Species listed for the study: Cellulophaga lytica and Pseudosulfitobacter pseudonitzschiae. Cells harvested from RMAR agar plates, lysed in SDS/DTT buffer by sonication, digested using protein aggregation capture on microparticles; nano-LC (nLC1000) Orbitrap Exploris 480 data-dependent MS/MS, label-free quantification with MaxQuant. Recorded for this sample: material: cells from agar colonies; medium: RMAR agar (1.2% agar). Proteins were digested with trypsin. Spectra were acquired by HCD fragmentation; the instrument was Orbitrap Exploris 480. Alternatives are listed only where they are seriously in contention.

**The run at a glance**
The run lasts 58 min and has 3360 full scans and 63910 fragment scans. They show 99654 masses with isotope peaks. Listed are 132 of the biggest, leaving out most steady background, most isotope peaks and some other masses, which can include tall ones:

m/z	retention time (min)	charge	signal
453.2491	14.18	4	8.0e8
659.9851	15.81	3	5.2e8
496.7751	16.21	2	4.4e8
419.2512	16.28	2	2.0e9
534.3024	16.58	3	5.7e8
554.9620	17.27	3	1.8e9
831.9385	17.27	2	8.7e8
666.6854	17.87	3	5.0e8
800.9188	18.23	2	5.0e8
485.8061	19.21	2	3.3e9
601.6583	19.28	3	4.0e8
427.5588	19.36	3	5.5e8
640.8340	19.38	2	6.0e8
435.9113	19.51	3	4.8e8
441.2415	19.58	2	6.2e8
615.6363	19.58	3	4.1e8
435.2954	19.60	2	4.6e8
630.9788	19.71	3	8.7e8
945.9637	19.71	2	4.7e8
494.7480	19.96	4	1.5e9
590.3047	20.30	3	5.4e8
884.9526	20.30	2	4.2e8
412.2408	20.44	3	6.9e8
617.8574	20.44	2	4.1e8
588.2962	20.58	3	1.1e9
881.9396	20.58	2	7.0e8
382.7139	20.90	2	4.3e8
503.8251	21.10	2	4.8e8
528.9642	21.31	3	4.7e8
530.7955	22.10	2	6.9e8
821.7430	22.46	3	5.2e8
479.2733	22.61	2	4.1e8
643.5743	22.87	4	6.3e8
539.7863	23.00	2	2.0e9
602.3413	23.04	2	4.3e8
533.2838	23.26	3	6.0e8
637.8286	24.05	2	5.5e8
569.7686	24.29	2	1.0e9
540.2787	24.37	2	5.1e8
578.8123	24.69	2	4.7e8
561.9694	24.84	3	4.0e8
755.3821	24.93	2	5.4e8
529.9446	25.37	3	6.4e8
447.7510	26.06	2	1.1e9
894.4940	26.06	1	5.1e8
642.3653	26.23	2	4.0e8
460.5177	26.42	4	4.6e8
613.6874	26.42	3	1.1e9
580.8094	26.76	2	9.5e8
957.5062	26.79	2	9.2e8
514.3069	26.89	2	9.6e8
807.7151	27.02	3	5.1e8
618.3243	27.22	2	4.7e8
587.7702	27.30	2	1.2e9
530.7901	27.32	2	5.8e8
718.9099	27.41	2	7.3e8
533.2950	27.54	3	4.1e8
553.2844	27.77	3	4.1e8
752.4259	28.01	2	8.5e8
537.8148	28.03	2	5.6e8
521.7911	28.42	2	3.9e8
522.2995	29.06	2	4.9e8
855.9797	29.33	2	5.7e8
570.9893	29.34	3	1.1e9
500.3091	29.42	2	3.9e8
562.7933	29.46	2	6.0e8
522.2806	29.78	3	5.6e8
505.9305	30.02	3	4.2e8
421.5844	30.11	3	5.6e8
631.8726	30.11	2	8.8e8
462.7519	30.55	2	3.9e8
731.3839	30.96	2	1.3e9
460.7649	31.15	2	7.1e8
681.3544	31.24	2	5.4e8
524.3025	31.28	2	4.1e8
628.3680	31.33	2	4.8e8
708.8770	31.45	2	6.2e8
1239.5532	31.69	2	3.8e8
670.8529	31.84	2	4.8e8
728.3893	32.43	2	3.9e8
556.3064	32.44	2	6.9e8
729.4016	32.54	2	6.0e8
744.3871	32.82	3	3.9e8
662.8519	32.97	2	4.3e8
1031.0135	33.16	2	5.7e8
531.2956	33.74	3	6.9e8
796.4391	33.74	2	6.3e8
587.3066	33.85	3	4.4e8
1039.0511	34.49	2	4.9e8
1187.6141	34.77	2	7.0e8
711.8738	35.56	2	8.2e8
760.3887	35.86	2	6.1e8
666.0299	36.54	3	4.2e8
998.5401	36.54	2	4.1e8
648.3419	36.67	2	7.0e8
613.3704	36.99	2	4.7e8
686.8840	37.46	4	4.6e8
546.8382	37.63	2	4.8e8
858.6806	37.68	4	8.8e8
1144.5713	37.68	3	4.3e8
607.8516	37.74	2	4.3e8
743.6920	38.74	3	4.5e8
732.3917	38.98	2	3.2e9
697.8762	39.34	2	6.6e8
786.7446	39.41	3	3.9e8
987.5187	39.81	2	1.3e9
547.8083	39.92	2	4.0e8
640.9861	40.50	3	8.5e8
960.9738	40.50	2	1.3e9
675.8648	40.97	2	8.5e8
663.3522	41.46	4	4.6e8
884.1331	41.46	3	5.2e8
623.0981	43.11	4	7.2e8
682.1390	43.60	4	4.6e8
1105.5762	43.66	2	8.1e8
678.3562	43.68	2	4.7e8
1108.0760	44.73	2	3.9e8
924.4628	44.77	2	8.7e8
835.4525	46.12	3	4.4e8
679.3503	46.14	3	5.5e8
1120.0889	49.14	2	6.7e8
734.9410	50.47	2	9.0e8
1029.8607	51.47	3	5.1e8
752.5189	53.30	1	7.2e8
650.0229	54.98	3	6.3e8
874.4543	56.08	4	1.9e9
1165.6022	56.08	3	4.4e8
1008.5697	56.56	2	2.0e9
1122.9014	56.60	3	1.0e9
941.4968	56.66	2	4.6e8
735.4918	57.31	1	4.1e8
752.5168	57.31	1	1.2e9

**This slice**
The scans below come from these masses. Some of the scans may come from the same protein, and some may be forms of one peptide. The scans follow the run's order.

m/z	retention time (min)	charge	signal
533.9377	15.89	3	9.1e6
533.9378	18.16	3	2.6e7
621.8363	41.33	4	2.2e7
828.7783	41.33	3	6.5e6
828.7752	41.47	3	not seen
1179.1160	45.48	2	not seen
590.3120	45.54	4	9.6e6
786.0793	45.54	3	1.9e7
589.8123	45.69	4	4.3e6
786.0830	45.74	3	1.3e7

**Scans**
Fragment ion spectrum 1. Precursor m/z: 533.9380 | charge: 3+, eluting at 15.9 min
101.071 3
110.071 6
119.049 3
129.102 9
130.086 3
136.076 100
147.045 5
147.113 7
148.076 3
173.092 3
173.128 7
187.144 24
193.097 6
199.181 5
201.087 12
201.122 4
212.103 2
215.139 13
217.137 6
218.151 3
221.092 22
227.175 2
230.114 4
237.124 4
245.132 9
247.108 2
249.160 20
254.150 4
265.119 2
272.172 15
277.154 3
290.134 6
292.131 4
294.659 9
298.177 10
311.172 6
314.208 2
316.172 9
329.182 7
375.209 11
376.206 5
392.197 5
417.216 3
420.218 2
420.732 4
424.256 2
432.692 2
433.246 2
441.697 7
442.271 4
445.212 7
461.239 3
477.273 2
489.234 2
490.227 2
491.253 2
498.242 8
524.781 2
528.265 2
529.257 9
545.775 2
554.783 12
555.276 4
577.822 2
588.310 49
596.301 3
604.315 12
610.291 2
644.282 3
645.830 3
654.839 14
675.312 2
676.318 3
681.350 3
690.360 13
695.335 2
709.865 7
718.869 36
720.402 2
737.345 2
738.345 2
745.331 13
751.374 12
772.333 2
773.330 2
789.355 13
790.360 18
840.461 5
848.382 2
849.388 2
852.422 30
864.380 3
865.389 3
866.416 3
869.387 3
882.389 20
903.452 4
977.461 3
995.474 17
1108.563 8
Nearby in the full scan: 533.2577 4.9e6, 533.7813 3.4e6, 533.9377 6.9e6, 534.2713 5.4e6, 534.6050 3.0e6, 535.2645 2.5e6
First choice: YGATVILHTDHC[+71.0371]AK, 90%
Fragment matches: 136.08: immonium Y, 718.87: y13(2+), 221.09: b2, 882.39: y7, 995.47: y8, 654.84: y11(2+), 690.36: y12(2+), 745.33: y6, 554.78: y9(2+), 604.32: y10(2+), 129.10: y1-18, 529.26: y4, 498.24: y8(2+), 1108.56: y9, 147.11: y1, 709.87: y13-18(2+), 329.18: GATV internal, 441.70: y7(2+), 193.10: a2, 110.07: immonium H, 392.20: y3, 199.18: IL-28 internal, 230.11: GAT internal, 292.13: b3, 201.12: y2-17, 130.09: y1-17, 173.09: AT internal, 644.28: y5, 681.35: y12-18(2+), 864.38: y7-18, 645.83: y11-18(2+), 977.46: y8-18, 218.15: y2, 545.78: y9-18(2+), 432.69: y7-18(2+), 489.23: y8-18(2+), 528.27: prec-17(3+), 314.21: TVI internal, 212.10: GAT-18 internal, 227.18: IL internal

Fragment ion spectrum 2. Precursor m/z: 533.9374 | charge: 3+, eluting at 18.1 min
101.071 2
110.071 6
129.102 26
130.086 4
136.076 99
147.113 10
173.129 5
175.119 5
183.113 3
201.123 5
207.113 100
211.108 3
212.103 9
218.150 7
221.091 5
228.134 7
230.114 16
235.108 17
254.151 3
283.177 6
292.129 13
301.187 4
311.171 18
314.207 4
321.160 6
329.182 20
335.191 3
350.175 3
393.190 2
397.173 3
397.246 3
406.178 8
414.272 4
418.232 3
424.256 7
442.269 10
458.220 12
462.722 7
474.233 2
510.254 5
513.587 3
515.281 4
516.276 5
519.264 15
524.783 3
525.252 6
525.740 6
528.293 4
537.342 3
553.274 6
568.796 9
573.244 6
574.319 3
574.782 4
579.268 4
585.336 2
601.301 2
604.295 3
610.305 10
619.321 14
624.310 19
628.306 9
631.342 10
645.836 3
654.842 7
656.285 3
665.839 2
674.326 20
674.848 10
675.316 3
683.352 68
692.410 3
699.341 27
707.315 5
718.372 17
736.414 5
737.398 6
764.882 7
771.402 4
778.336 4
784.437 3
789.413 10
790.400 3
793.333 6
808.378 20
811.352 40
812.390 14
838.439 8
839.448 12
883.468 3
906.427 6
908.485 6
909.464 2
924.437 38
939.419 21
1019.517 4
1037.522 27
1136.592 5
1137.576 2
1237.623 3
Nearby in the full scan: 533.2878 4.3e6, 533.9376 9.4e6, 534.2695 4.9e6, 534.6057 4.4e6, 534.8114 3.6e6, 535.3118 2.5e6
First choice: AYGATVILHTDHCAK, 90%
Fragment matches: 207.11: a2, 136.08: immonium Y, 683.35: y13(2+), 811.35: y7, 924.44: y8, 1037.52: y9, 129.10: y1-18, 329.18: GATV internal, 235.11: b2, 230.11: GAT internal, 519.26: y9(2+), 619.32: y11(2+), 292.13: b3, 458.22: y4, 147.11: y1, 212.10: GAT-18 internal, 568.80: y10(2+), 406.18: y7(2+), 764.88: y14(2+), 462.72: y8(2+), 218.15: y2, 654.84: y12(2+), 793.33: y7-18, 321.16: y3, 906.43: y8-18, 110.07: immonium H, 573.24: y5, 221.09: YG internal, 201.12: y2-17, 1136.59: y10, 510.25: y9-18(2+), 130.09: y1-17, 314.21: TVI internal, 1019.52: y9-18, 397.17: y7-18(2+), 645.84: y12-18(2+), 656.29: y6-18

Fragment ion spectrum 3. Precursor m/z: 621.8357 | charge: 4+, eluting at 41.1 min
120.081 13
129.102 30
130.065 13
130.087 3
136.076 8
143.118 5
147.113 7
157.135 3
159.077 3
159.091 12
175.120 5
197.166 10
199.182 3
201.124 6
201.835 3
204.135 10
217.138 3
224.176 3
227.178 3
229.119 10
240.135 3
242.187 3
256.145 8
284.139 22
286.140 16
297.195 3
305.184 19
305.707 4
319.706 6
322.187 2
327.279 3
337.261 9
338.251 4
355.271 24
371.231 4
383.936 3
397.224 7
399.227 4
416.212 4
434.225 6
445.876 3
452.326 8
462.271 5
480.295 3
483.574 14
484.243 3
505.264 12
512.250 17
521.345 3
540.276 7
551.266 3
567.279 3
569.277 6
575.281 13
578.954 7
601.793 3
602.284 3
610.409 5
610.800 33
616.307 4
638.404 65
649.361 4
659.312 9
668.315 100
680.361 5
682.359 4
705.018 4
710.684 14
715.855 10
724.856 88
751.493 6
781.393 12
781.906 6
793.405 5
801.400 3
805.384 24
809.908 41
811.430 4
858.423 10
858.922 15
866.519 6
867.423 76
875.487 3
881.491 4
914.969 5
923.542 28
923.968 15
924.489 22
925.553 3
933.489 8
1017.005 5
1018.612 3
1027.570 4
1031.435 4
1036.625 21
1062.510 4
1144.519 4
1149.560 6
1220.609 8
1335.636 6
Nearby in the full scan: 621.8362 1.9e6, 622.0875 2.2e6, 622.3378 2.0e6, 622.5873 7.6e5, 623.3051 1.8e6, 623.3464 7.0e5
First choice: KLLPWIDGLLDASEKHYAETGK, 99%
Fragment matches: 724.86: y13(2+), 867.42: y16(2+), 638.40: b5, 809.91: y15(2+), 610.80: y11(2+), 129.10: y1-18, 923.54: b8, 355.27: b3, 805.38: y7, 284.14: PW internal, 1036.63: b9, 305.18: y3, 512.25: PWID internal, 286.14: IDG internal, 923.97: y17(2+), 858.92: y16-17(2+), 710.68: y19(3+), 483.57: y13(3+), 575.28: y10(2+), 781.39: y14(2+), 505.26: y5, 159.09: immonium W, 229.12: ID internal, 204.14: y2, 715.86: y13-18(2+), 858.42: y16-18(2+), 659.31: y12-18(2+), 337.26: b3-18, 933.49: y8, 256.15: PW-28 internal, 1220.61: y11, 452.33: b4, 136.08: immonium Y, 540.28: y15(3+), 397.22: LPW internal, 147.11: y1, 1335.64: y12, 434.23: y4, 751.49: b6, 319.71: b5(2+), 1149.56: y10, 201.12: ID-28 internal, 569.28: PWIDG internal, 866.52: b7, 914.97: y17-18(2+), 462.27: b8(2+), 1017.01: y18(2+), 610.41: a5, 682.36: PWIDGL internal, 616.31: y17(3+), 416.21: y4-18, 1062.51: y9, 399.23: IDGL internal, 602.28: y11-17(2+), 445.88: y12(3+), 1018.61: b9-18, 601.79: y11-18(2+), 199.18: LL-28 internal, 159.08: AS internal, 242.19: b2, 801.40: y15-17(2+), 130.09: y1-17, 227.18: LL internal, 327.28: a3, 224.18: b2-18

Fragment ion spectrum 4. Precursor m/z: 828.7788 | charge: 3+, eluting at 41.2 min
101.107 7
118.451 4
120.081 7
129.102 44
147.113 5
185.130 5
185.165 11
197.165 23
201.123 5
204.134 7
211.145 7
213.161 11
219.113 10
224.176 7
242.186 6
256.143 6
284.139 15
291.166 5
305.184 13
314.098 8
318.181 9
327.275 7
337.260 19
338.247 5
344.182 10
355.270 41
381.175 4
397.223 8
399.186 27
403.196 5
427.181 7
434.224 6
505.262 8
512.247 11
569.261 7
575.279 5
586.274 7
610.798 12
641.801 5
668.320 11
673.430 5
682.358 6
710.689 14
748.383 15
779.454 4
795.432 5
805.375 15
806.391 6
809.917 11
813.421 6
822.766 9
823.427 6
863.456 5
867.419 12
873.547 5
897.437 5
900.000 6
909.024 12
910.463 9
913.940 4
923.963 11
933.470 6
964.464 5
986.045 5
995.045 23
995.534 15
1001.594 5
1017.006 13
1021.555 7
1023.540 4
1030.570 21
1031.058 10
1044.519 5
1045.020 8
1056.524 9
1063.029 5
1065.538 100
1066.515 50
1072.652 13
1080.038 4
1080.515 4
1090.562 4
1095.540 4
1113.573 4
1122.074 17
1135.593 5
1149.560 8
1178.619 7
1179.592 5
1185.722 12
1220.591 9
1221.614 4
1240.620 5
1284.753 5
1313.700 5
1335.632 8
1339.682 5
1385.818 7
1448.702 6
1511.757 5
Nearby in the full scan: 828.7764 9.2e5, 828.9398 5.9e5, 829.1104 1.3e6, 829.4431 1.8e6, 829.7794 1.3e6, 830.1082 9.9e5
Same neutral mass as scan 3, in a different charge state and at about the same time. Recurring here: scan 3's y11, y11(2+), y12, y15(2+), y16(2+), y17(2+), y18(2+) and y19(3+).
First choice: KLLPWIDGLLDASEKHYAETGK, 99%
Fragment matches: 1065.54: y19(2+), 129.10: y1-18, 355.27: b3, 337.26: b3-18, 1122.07: y20(2+), 805.38: y7, 284.14: PW internal, 748.38: y20(3+), 710.69: y19(3+), 1017.01: y18(2+), 305.18: y3, 610.80: y11(2+), 867.42: y16(2+), 923.96: y17(2+), 668.32: y6, 809.92: y15(2+), 512.25: PWID internal, 822.77: prec-18(3+), 1056.52: y19-18(2+), 1220.59: y11, 1335.63: y12, 397.22: LPW internal, 1149.56: y10, 505.26: y5, 211.15: LP internal, 101.11: a1, 204.13: y2, 1178.62: y21(2+), 327.28: a3, 224.18: b2-18, 1448.70: y13, 256.14: PW-28 internal, 900.00: b16-18(2+), 682.36: PWIDGL internal, 434.22: y4, 933.47: y8, 242.19: b2, 338.25: b3-17, 575.28: y10(2+), 147.11: y1, 403.20: y7(2+), 1044.52: y9-18, 1090.56: b19(2+), 1113.57: y20-17(2+)

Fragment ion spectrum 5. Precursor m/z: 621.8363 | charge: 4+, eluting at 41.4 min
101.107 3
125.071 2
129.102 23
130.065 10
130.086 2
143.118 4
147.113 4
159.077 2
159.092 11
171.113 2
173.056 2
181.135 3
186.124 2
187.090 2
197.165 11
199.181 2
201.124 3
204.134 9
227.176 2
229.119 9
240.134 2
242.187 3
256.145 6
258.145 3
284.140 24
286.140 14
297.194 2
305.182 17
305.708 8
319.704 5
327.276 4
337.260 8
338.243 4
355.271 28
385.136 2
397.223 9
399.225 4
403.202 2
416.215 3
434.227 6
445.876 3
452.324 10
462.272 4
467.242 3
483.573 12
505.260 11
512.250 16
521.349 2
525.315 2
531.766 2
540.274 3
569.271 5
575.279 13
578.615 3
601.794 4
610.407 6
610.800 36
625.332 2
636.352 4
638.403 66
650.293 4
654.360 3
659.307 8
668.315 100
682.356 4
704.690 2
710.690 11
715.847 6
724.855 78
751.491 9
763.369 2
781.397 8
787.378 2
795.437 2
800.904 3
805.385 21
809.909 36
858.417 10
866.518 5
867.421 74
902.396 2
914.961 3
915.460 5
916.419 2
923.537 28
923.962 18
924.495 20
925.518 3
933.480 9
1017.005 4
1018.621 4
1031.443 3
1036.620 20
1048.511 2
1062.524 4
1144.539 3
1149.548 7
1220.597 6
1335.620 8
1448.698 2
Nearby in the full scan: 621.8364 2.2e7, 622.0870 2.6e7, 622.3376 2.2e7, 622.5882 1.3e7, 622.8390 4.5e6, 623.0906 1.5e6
The same neutral mass as scan 4, in a different charge state and at about the same time. Recurring here: that scan's y11(2+), y12, y13, y15(2+), y16(2+), y17(2+), y18(2+) and y19(3+).
First choice: KLLPWIDGLLDASEKHYAETGK, 99%
Fragment matches: 724.86: y13(2+), 867.42: y16(2+), 638.40: b5, 809.91: y15(2+), 610.80: y11(2+), 923.54: b8, 355.27: b3, 284.14: PW internal, 129.10: y1-18, 805.39: y7, 1036.62: b9, 923.96: y17(2+), 305.18: y3, 512.25: PWID internal, 286.14: IDG internal, 575.28: y10(2+), 483.57: y13(3+), 159.09: immonium W, 710.69: y19(3+), 505.26: y5, 858.42: y16-18(2+), 452.32: b4, 204.13: y2, 751.49: b6, 229.12: ID internal, 397.22: LPW internal, 933.48: y8, 337.26: b3-18, 781.40: y14(2+), 659.31: y12-18(2+), 1335.62: y12, 1149.55: y10, 715.85: y13-18(2+), 256.15: PW-28 internal, 610.41: a5, 434.23: y4, 1220.60: y11, 569.27: PWIDG internal, 319.70: b5(2+), 866.52: b7, 915.46: y17-18(2+) iso1, 462.27: b8(2+), 399.23: IDGL internal, 1062.52: y9, 1017.01: y18(2+), 147.11: y1, 143.12: GL-28 internal, 682.36: PWIDGL internal, 338.24: b3-17, 601.79: y11-18(2+), 327.28: a3, 578.62: y16(3+), 467.24: y8(2+), 258.15: EK internal, 242.19: b2, 540.27: y15(3+), 800.90: y15-18(2+), 914.96: y17-18(2+), 101.11: a1, 445.88: y12(3+), 416.22: y4-18, 201.12: ID-28 internal, 199.18: LL-28 internal, 130.09: y1-17, 240.13: EK-18 internal, 787.38: y7-18, 1448.70: y13, 171.11: GL internal, 531.77: y9(2+), 173.06: DG internal, 186.12: y2-18, 227.18: LL internal, 159.08: AS internal

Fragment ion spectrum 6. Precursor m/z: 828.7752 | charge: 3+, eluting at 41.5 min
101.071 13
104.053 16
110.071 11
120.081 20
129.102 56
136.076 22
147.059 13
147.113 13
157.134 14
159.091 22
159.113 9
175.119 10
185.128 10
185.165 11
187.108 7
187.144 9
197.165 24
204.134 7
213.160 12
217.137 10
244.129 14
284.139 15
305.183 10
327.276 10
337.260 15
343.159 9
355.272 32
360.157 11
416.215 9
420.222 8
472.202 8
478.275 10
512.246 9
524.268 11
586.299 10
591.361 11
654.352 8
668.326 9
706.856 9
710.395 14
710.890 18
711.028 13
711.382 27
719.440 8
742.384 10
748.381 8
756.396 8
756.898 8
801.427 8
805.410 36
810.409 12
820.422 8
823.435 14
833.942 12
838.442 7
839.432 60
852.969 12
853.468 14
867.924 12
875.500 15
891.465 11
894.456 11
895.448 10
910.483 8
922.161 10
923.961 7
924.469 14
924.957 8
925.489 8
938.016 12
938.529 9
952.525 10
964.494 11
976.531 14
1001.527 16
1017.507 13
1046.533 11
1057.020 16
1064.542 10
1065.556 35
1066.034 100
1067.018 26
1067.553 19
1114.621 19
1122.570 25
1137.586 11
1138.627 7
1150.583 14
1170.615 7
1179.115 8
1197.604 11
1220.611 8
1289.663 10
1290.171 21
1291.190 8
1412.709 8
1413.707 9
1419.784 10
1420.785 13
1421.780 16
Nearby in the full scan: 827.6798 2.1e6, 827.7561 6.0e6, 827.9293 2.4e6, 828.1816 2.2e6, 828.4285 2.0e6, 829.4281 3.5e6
Same neutral mass as scan 3, in a different charge state and at about the same time. The peaks in common include that scan's b3, y1, y2, y3, y11 and y17(2+).
First choice: KLLPWIDGLLDASEKHYAETGK, 90%
Fragment matches: 129.10: y1-18, 355.27: b3, 159.09: immonium W, 136.08: immonium Y, 1057.02: y19-17(2+), 337.26: b3-18, 924.47: y17(2+) iso1, 244.13: y5-18(2+), 147.11: y1, 110.07: immonium H, 305.18: y3, 327.28: a3, 668.33: y6, 416.22: y4-18, 1220.61: y11, 748.38: y20(3+), 204.13: y2, 187.11: y2-17, 923.96: y17(2+)
Looks chimeric with: HVAGLIEDGATLQMGIGNIPNAVLSNLGNHKR (4+, m/z 828.19): 175.12: y1, 478.28: b5, 591.36: b6, 1064.54: b11, 1419.78: y13

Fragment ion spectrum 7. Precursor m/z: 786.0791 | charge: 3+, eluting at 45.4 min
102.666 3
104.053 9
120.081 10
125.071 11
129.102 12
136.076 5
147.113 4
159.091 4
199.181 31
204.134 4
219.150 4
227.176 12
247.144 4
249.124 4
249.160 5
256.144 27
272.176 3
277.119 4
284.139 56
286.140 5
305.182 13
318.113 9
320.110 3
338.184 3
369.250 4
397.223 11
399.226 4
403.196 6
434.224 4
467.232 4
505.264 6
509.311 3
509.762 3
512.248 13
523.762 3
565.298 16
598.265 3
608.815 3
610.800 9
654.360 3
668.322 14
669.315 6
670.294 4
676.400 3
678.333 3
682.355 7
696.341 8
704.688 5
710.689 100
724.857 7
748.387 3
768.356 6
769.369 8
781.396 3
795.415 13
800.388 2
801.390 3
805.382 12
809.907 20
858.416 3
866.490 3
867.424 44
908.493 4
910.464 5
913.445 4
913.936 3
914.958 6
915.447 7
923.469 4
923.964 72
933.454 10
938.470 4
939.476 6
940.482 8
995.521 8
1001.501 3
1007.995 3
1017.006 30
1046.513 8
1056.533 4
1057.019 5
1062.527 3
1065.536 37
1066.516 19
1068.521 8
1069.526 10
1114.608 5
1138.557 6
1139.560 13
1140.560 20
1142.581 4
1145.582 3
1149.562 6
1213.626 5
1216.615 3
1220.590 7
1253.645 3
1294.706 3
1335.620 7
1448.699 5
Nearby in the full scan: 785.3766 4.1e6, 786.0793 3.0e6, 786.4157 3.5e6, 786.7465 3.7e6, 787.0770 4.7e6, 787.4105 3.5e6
Relative to scan 6, the neutral mass is about 128.09 Da lighter. Recurring here: scan 6's y1, y2, y3, y6, y11, y17(2+) and y20(3+). Shifted by that mass: that scan's b3 to 227.18 (b2 here).
First choice: LLPWIDGLLDASEKHYAETGK, 99%
Fragment matches: 710.69: y19(3+), 923.96: y17(2+), 284.14: PW internal, 867.42: y16(2+), 1065.54: y19(2+), 199.18: a2, 1017.01: y18(2+), 256.14: PW-28 internal, 809.91: y15(2+), 668.32: y6, 305.18: y3, 512.25: PWID internal, 805.38: y7, 129.10: y1-18, 227.18: b2, 397.22: LPW internal, 610.80: y11(2+), 1220.59: y11, 682.36: PWIDGL internal, 724.86: y13(2+), 1335.62: y12, 915.45: y17-17(2+), 914.96: y17-18(2+), 505.26: y5, 1149.56: y10, 403.20: y7(2+), 136.08: immonium Y, 1448.70: y13, 286.14: IDG internal, 1057.02: y19-17(2+), 204.13: y2, 399.23: IDGL internal, 147.11: y1, 434.22: y4, 1056.53: y19-18(2+), 159.09: immonium W, 748.39: y20(3+), 801.39: y15-17(2+), 858.42: y16-18(2+), 1008.00: y18-18(2+), 781.40: y14(2+), 1294.71: b12, 1062.53: y9

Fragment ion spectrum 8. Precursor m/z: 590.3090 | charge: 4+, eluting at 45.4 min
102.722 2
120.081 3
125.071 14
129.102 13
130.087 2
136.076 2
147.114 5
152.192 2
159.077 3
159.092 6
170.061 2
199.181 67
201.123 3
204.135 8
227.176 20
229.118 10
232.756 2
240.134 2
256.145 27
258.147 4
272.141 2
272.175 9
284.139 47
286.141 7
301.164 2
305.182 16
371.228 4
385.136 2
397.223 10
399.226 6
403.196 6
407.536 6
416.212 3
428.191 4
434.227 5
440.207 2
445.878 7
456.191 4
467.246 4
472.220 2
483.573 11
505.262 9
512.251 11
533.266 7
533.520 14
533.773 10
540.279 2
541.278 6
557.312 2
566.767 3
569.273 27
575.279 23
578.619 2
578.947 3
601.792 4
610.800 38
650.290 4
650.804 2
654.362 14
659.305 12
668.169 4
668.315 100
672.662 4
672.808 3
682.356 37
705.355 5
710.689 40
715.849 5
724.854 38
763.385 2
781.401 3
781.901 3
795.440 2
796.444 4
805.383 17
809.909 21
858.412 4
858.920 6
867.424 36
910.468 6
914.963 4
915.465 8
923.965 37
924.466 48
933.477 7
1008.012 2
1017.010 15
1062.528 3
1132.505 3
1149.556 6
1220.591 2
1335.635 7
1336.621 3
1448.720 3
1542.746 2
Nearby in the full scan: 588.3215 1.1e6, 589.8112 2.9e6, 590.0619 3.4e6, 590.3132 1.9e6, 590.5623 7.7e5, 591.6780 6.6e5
First choice: LLPWIDGLLDASEKHYAETGK at M+2, 90%
Fragment matches: 668.32: y6, 199.18: a2, 924.47: y17(2+) iso1, 284.14: PW internal, 710.69: y19(3+), 610.80: y11(2+), 724.85: y13(2+), 682.36: PWIDGL internal, 923.97: y17(2+), 867.42: y16(2+), 569.27: PWIDG internal, 256.15: PW-28 internal, 575.28: y10(2+), 809.91: y15(2+), 227.18: b2, 805.38: y7, 305.18: y3, 1017.01: y18(2+), 533.52: y19(4+) iso1, 129.10: y1-18, 659.31: y12-18(2+), 483.57: y13(3+), 512.25: PWID internal, 397.22: LPW internal, 533.77: y19(4+) iso2, 229.12: ID internal, 505.26: y5, 915.47: y8-18, 204.14: y2, 286.14: IDG internal, 533.27: y19(4+), 933.48: y8, 1335.64: y12, 445.88: y12(3+), 403.20: y7(2+), 159.09: immonium W, 407.54: y11(3+), 858.92: y16-17(2+), 399.23: IDGL internal, 1149.56: y10, 715.85: y13-18(2+), 147.11: y1, 434.23: y4, 601.79: y11-18(2+), 796.44: b7 iso1, 467.25: y8(2+), 258.15: EK internal, 858.41: y16-18(2+), 914.96: y17-18(2+), 781.90: y14(2+) iso1, 201.12: ID-28 internal, 159.08: AS internal, 1448.72: y13, 566.77: y10-17(2+), 781.40: y14(2+), 1062.53: y9, 416.21: y4-18, 578.62: y16(3+), 472.22: WIDG internal, 1220.59: y11, 540.28: y15(3+), 130.09: y1-17, 240.13: EK-18 internal, 795.44: b7, 136.08: immonium Y, 1008.01: y18-18(2+)

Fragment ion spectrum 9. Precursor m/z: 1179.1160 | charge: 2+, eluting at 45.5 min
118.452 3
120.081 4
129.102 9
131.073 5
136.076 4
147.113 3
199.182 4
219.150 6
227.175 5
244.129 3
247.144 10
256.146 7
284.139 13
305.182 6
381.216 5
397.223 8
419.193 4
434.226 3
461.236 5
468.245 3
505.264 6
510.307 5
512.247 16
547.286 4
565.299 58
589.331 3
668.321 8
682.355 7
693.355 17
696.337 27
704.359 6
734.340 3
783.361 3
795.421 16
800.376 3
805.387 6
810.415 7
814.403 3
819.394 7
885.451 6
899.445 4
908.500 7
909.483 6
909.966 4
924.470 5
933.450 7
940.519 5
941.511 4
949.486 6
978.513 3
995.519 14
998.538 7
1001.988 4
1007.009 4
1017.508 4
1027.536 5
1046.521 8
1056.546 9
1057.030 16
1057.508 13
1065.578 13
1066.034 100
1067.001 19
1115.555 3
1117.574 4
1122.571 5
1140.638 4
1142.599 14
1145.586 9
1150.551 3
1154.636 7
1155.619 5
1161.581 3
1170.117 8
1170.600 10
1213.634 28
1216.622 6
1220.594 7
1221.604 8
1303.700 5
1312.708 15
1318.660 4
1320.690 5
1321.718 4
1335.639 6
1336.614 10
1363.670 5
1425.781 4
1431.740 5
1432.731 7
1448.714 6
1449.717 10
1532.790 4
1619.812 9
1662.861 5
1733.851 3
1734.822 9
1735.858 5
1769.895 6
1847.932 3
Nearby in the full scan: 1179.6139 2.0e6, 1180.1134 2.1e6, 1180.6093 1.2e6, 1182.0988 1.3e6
First choice: LLPWIDGLLDASEKHYAETGK at M+1, 90%
Fragment matches: 1057.03: y19-17(2+), 1449.72: y13 iso1, 129.10: y1-18, 1221.60: y11 iso1, 668.32: y6, 1170.12: prec-17(2+), 1220.59: y11, 1448.71: y13, 305.18: y3, 1335.64: y12, 505.26: y5, 805.39: y7, 510.31: b4, 227.18: b2, 136.08: immonium Y, 199.18: a2, 1017.51: b18-18(2+), 434.23: y4, 147.11: y1, 1733.85: y16

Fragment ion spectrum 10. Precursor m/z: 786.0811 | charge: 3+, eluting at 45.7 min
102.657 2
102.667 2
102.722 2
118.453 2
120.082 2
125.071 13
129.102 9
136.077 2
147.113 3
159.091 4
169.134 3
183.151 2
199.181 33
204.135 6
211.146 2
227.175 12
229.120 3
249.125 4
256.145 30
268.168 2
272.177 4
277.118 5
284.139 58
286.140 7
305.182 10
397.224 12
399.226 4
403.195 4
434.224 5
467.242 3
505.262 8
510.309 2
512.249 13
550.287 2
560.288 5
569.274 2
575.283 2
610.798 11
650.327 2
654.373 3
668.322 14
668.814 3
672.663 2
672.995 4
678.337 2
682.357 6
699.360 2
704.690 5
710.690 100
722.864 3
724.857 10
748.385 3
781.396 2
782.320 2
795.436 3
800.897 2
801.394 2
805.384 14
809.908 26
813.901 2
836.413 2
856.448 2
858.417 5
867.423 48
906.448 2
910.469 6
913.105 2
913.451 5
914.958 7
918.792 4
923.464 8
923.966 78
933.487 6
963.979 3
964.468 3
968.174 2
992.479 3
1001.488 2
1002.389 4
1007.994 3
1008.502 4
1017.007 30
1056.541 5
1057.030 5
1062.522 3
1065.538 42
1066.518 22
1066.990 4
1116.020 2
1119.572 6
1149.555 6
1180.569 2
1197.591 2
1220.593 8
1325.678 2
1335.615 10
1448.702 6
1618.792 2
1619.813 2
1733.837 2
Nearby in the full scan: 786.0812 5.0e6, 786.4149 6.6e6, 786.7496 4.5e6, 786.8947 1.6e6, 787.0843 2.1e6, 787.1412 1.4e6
The same precursor as scan 7 and at about the same time. Recurring here: that scan's y14(2+), y15(2+), y16(2+), y17(2+), y18(2+), y19(2+), y19(3+) and y20(3+).
First choice: LLPWIDGLLDASEKHYAETGK, 99%
Fragment matches: 710.69: y19(3+), 923.97: y17(2+), 284.14: PW internal, 867.42: y16(2+), 1065.54: y19(2+), 199.18: a2, 256.15: PW-28 internal, 1017.01: y18(2+), 809.91: y15(2+), 805.38: y7, 668.32: y6, 512.25: PWID internal, 397.22: LPW internal, 227.18: b2, 610.80: y11(2+), 1335.62: y12, 305.18: y3, 724.86: y13(2+), 129.10: y1-18, 1220.59: y11, 505.26: y5, 914.96: y17-18(2+), 286.14: IDG internal, 933.49: y8, 204.14: y2, 1149.56: y10, 1448.70: y13, 682.36: PWIDGL internal, 434.22: y4, 1057.03: y19-17(2+), 858.42: y16-18(2+), 403.20: y7(2+), 159.09: immonium W, 1008.50: y18-17(2+), 399.23: IDGL internal, 467.24: y8(2+), 795.44: b7, 748.39: y20(3+), 147.11: y1, 1062.52: y9, 229.12: ID internal, 1007.99: y18-18(2+), 569.27: PWIDG internal, 781.40: y14(2+), 575.28: y10(2+), 211.15: LP internal, 183.15: LP-28 internal, 136.08: immonium Y, 510.31: b4, 801.39: y15-17(2+), 678.34: y18(3+), 1618.79: y15, 800.90: y15-18(2+), 1733.84: y16

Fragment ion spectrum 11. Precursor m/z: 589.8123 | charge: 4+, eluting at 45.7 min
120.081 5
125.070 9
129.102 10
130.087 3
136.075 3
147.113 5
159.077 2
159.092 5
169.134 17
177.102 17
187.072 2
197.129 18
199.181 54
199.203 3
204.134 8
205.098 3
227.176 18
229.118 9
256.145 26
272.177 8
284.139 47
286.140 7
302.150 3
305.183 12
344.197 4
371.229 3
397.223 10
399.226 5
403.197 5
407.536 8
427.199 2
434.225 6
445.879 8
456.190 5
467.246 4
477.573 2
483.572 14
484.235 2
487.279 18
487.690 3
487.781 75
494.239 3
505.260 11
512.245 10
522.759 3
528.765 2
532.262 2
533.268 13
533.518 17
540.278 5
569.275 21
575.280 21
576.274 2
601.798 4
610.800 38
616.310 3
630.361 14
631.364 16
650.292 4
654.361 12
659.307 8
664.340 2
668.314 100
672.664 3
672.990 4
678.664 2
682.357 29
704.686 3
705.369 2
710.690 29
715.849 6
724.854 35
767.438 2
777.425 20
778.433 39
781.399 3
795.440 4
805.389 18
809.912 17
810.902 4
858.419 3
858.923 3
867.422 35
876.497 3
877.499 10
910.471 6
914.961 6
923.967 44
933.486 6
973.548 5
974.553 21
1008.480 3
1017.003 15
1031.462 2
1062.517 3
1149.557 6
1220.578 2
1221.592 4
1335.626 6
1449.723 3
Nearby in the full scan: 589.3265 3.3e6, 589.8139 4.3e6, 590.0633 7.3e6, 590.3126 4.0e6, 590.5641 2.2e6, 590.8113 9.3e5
The same neutral mass as scan 10, in a different charge state and at about the same time. Recurring here: scan 10's y12, y13(2+), y14(2+), y15(2+), y16(2+), y17(2+), y18(2+) and y19(3+).
First choice: LLPWIDGLLDASEKHYAETGK, 99%
Fragment matches: 199.18: a2, 284.14: PW internal, 923.97: y17(2+), 610.80: y11(2+), 867.42: y16(2+), 724.85: y13(2+), 710.69: y19(3+), 682.36: PWIDGL internal, 256.15: PW-28 internal, 575.28: y10(2+), 569.28: PWIDG internal, 777.43: b7-18, 227.18: b2, 805.39: y7, 533.52: y19(4+) iso1, 809.91: y15(2+), 1017.00: y18(2+), 483.57: y13(3+), 533.27: y19(4+), 305.18: y3, 505.26: y5, 129.10: y1-18, 397.22: LPW internal, 229.12: ID internal, 659.31: y12-18(2+), 204.13: y2, 407.54: y11(3+), 445.88: y12(3+), 286.14: IDG internal, 914.96: y17-18(2+), 715.85: y13-18(2+), 1335.63: y12, 434.23: y4, 933.49: y8, 1149.56: y10, 159.09: immonium W, 399.23: IDGL internal, 147.11: y1, 403.20: y7(2+), 540.28: y15(3+), 467.25: y8(2+), 601.80: y11-18(2+), 795.44: b7, 858.92: y16-18(2+) iso1, 1062.52: y9, 130.09: y1-17, 136.08: immonium Y, 781.40: y14(2+), 522.76: y9-18(2+), 1008.48: y18-17(2+), 616.31: y17(3+), 858.42: y16-18(2+), 159.08: AS internal, 1220.58: y11, 187.07: DA internal

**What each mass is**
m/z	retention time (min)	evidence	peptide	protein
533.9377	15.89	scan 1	YGATVILHTDHC[+71.0371]AK	Fructose-bisphosphate aldolase (F0RB83)
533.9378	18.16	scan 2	AYGATVILHTDHCAK	Fructose-bisphosphate aldolase (F0RB83)
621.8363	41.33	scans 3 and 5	KLLPWIDGLLDASEKHYAETGK	Fructose-bisphosphate aldolase (F0RB83)
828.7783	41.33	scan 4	KLLPWIDGLLDASEKHYAETGK	Fructose-bisphosphate aldolase (F0RB83)
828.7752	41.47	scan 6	KLLPWIDGLLDASEKHYAETGK	Fructose-bisphosphate aldolase (F0RB83)
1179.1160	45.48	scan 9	LLPWIDGLLDASEKHYAETGK at M+1	Fructose-bisphosphate aldolase (F0RB83)
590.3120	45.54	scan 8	LLPWIDGLLDASEKHYAETGK at M+2	Fructose-bisphosphate aldolase (F0RB83)
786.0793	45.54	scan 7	LLPWIDGLLDASEKHYAETGK	Fructose-bisphosphate aldolase (F0RB83)
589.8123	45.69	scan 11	LLPWIDGLLDASEKHYAETGK	Fructose-bisphosphate aldolase (F0RB83)
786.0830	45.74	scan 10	LLPWIDGLLDASEKHYAETGK	Fructose-bisphosphate aldolase (F0RB83)

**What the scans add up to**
- Scans 1, 2, 3, 4, 5, 6, 7, 8, 9, 10 and 11: 4 peptides of Fructose-bisphosphate aldolase (Celly_0650, F0RB83). These scans cover residues 96-132 of its 355 residues.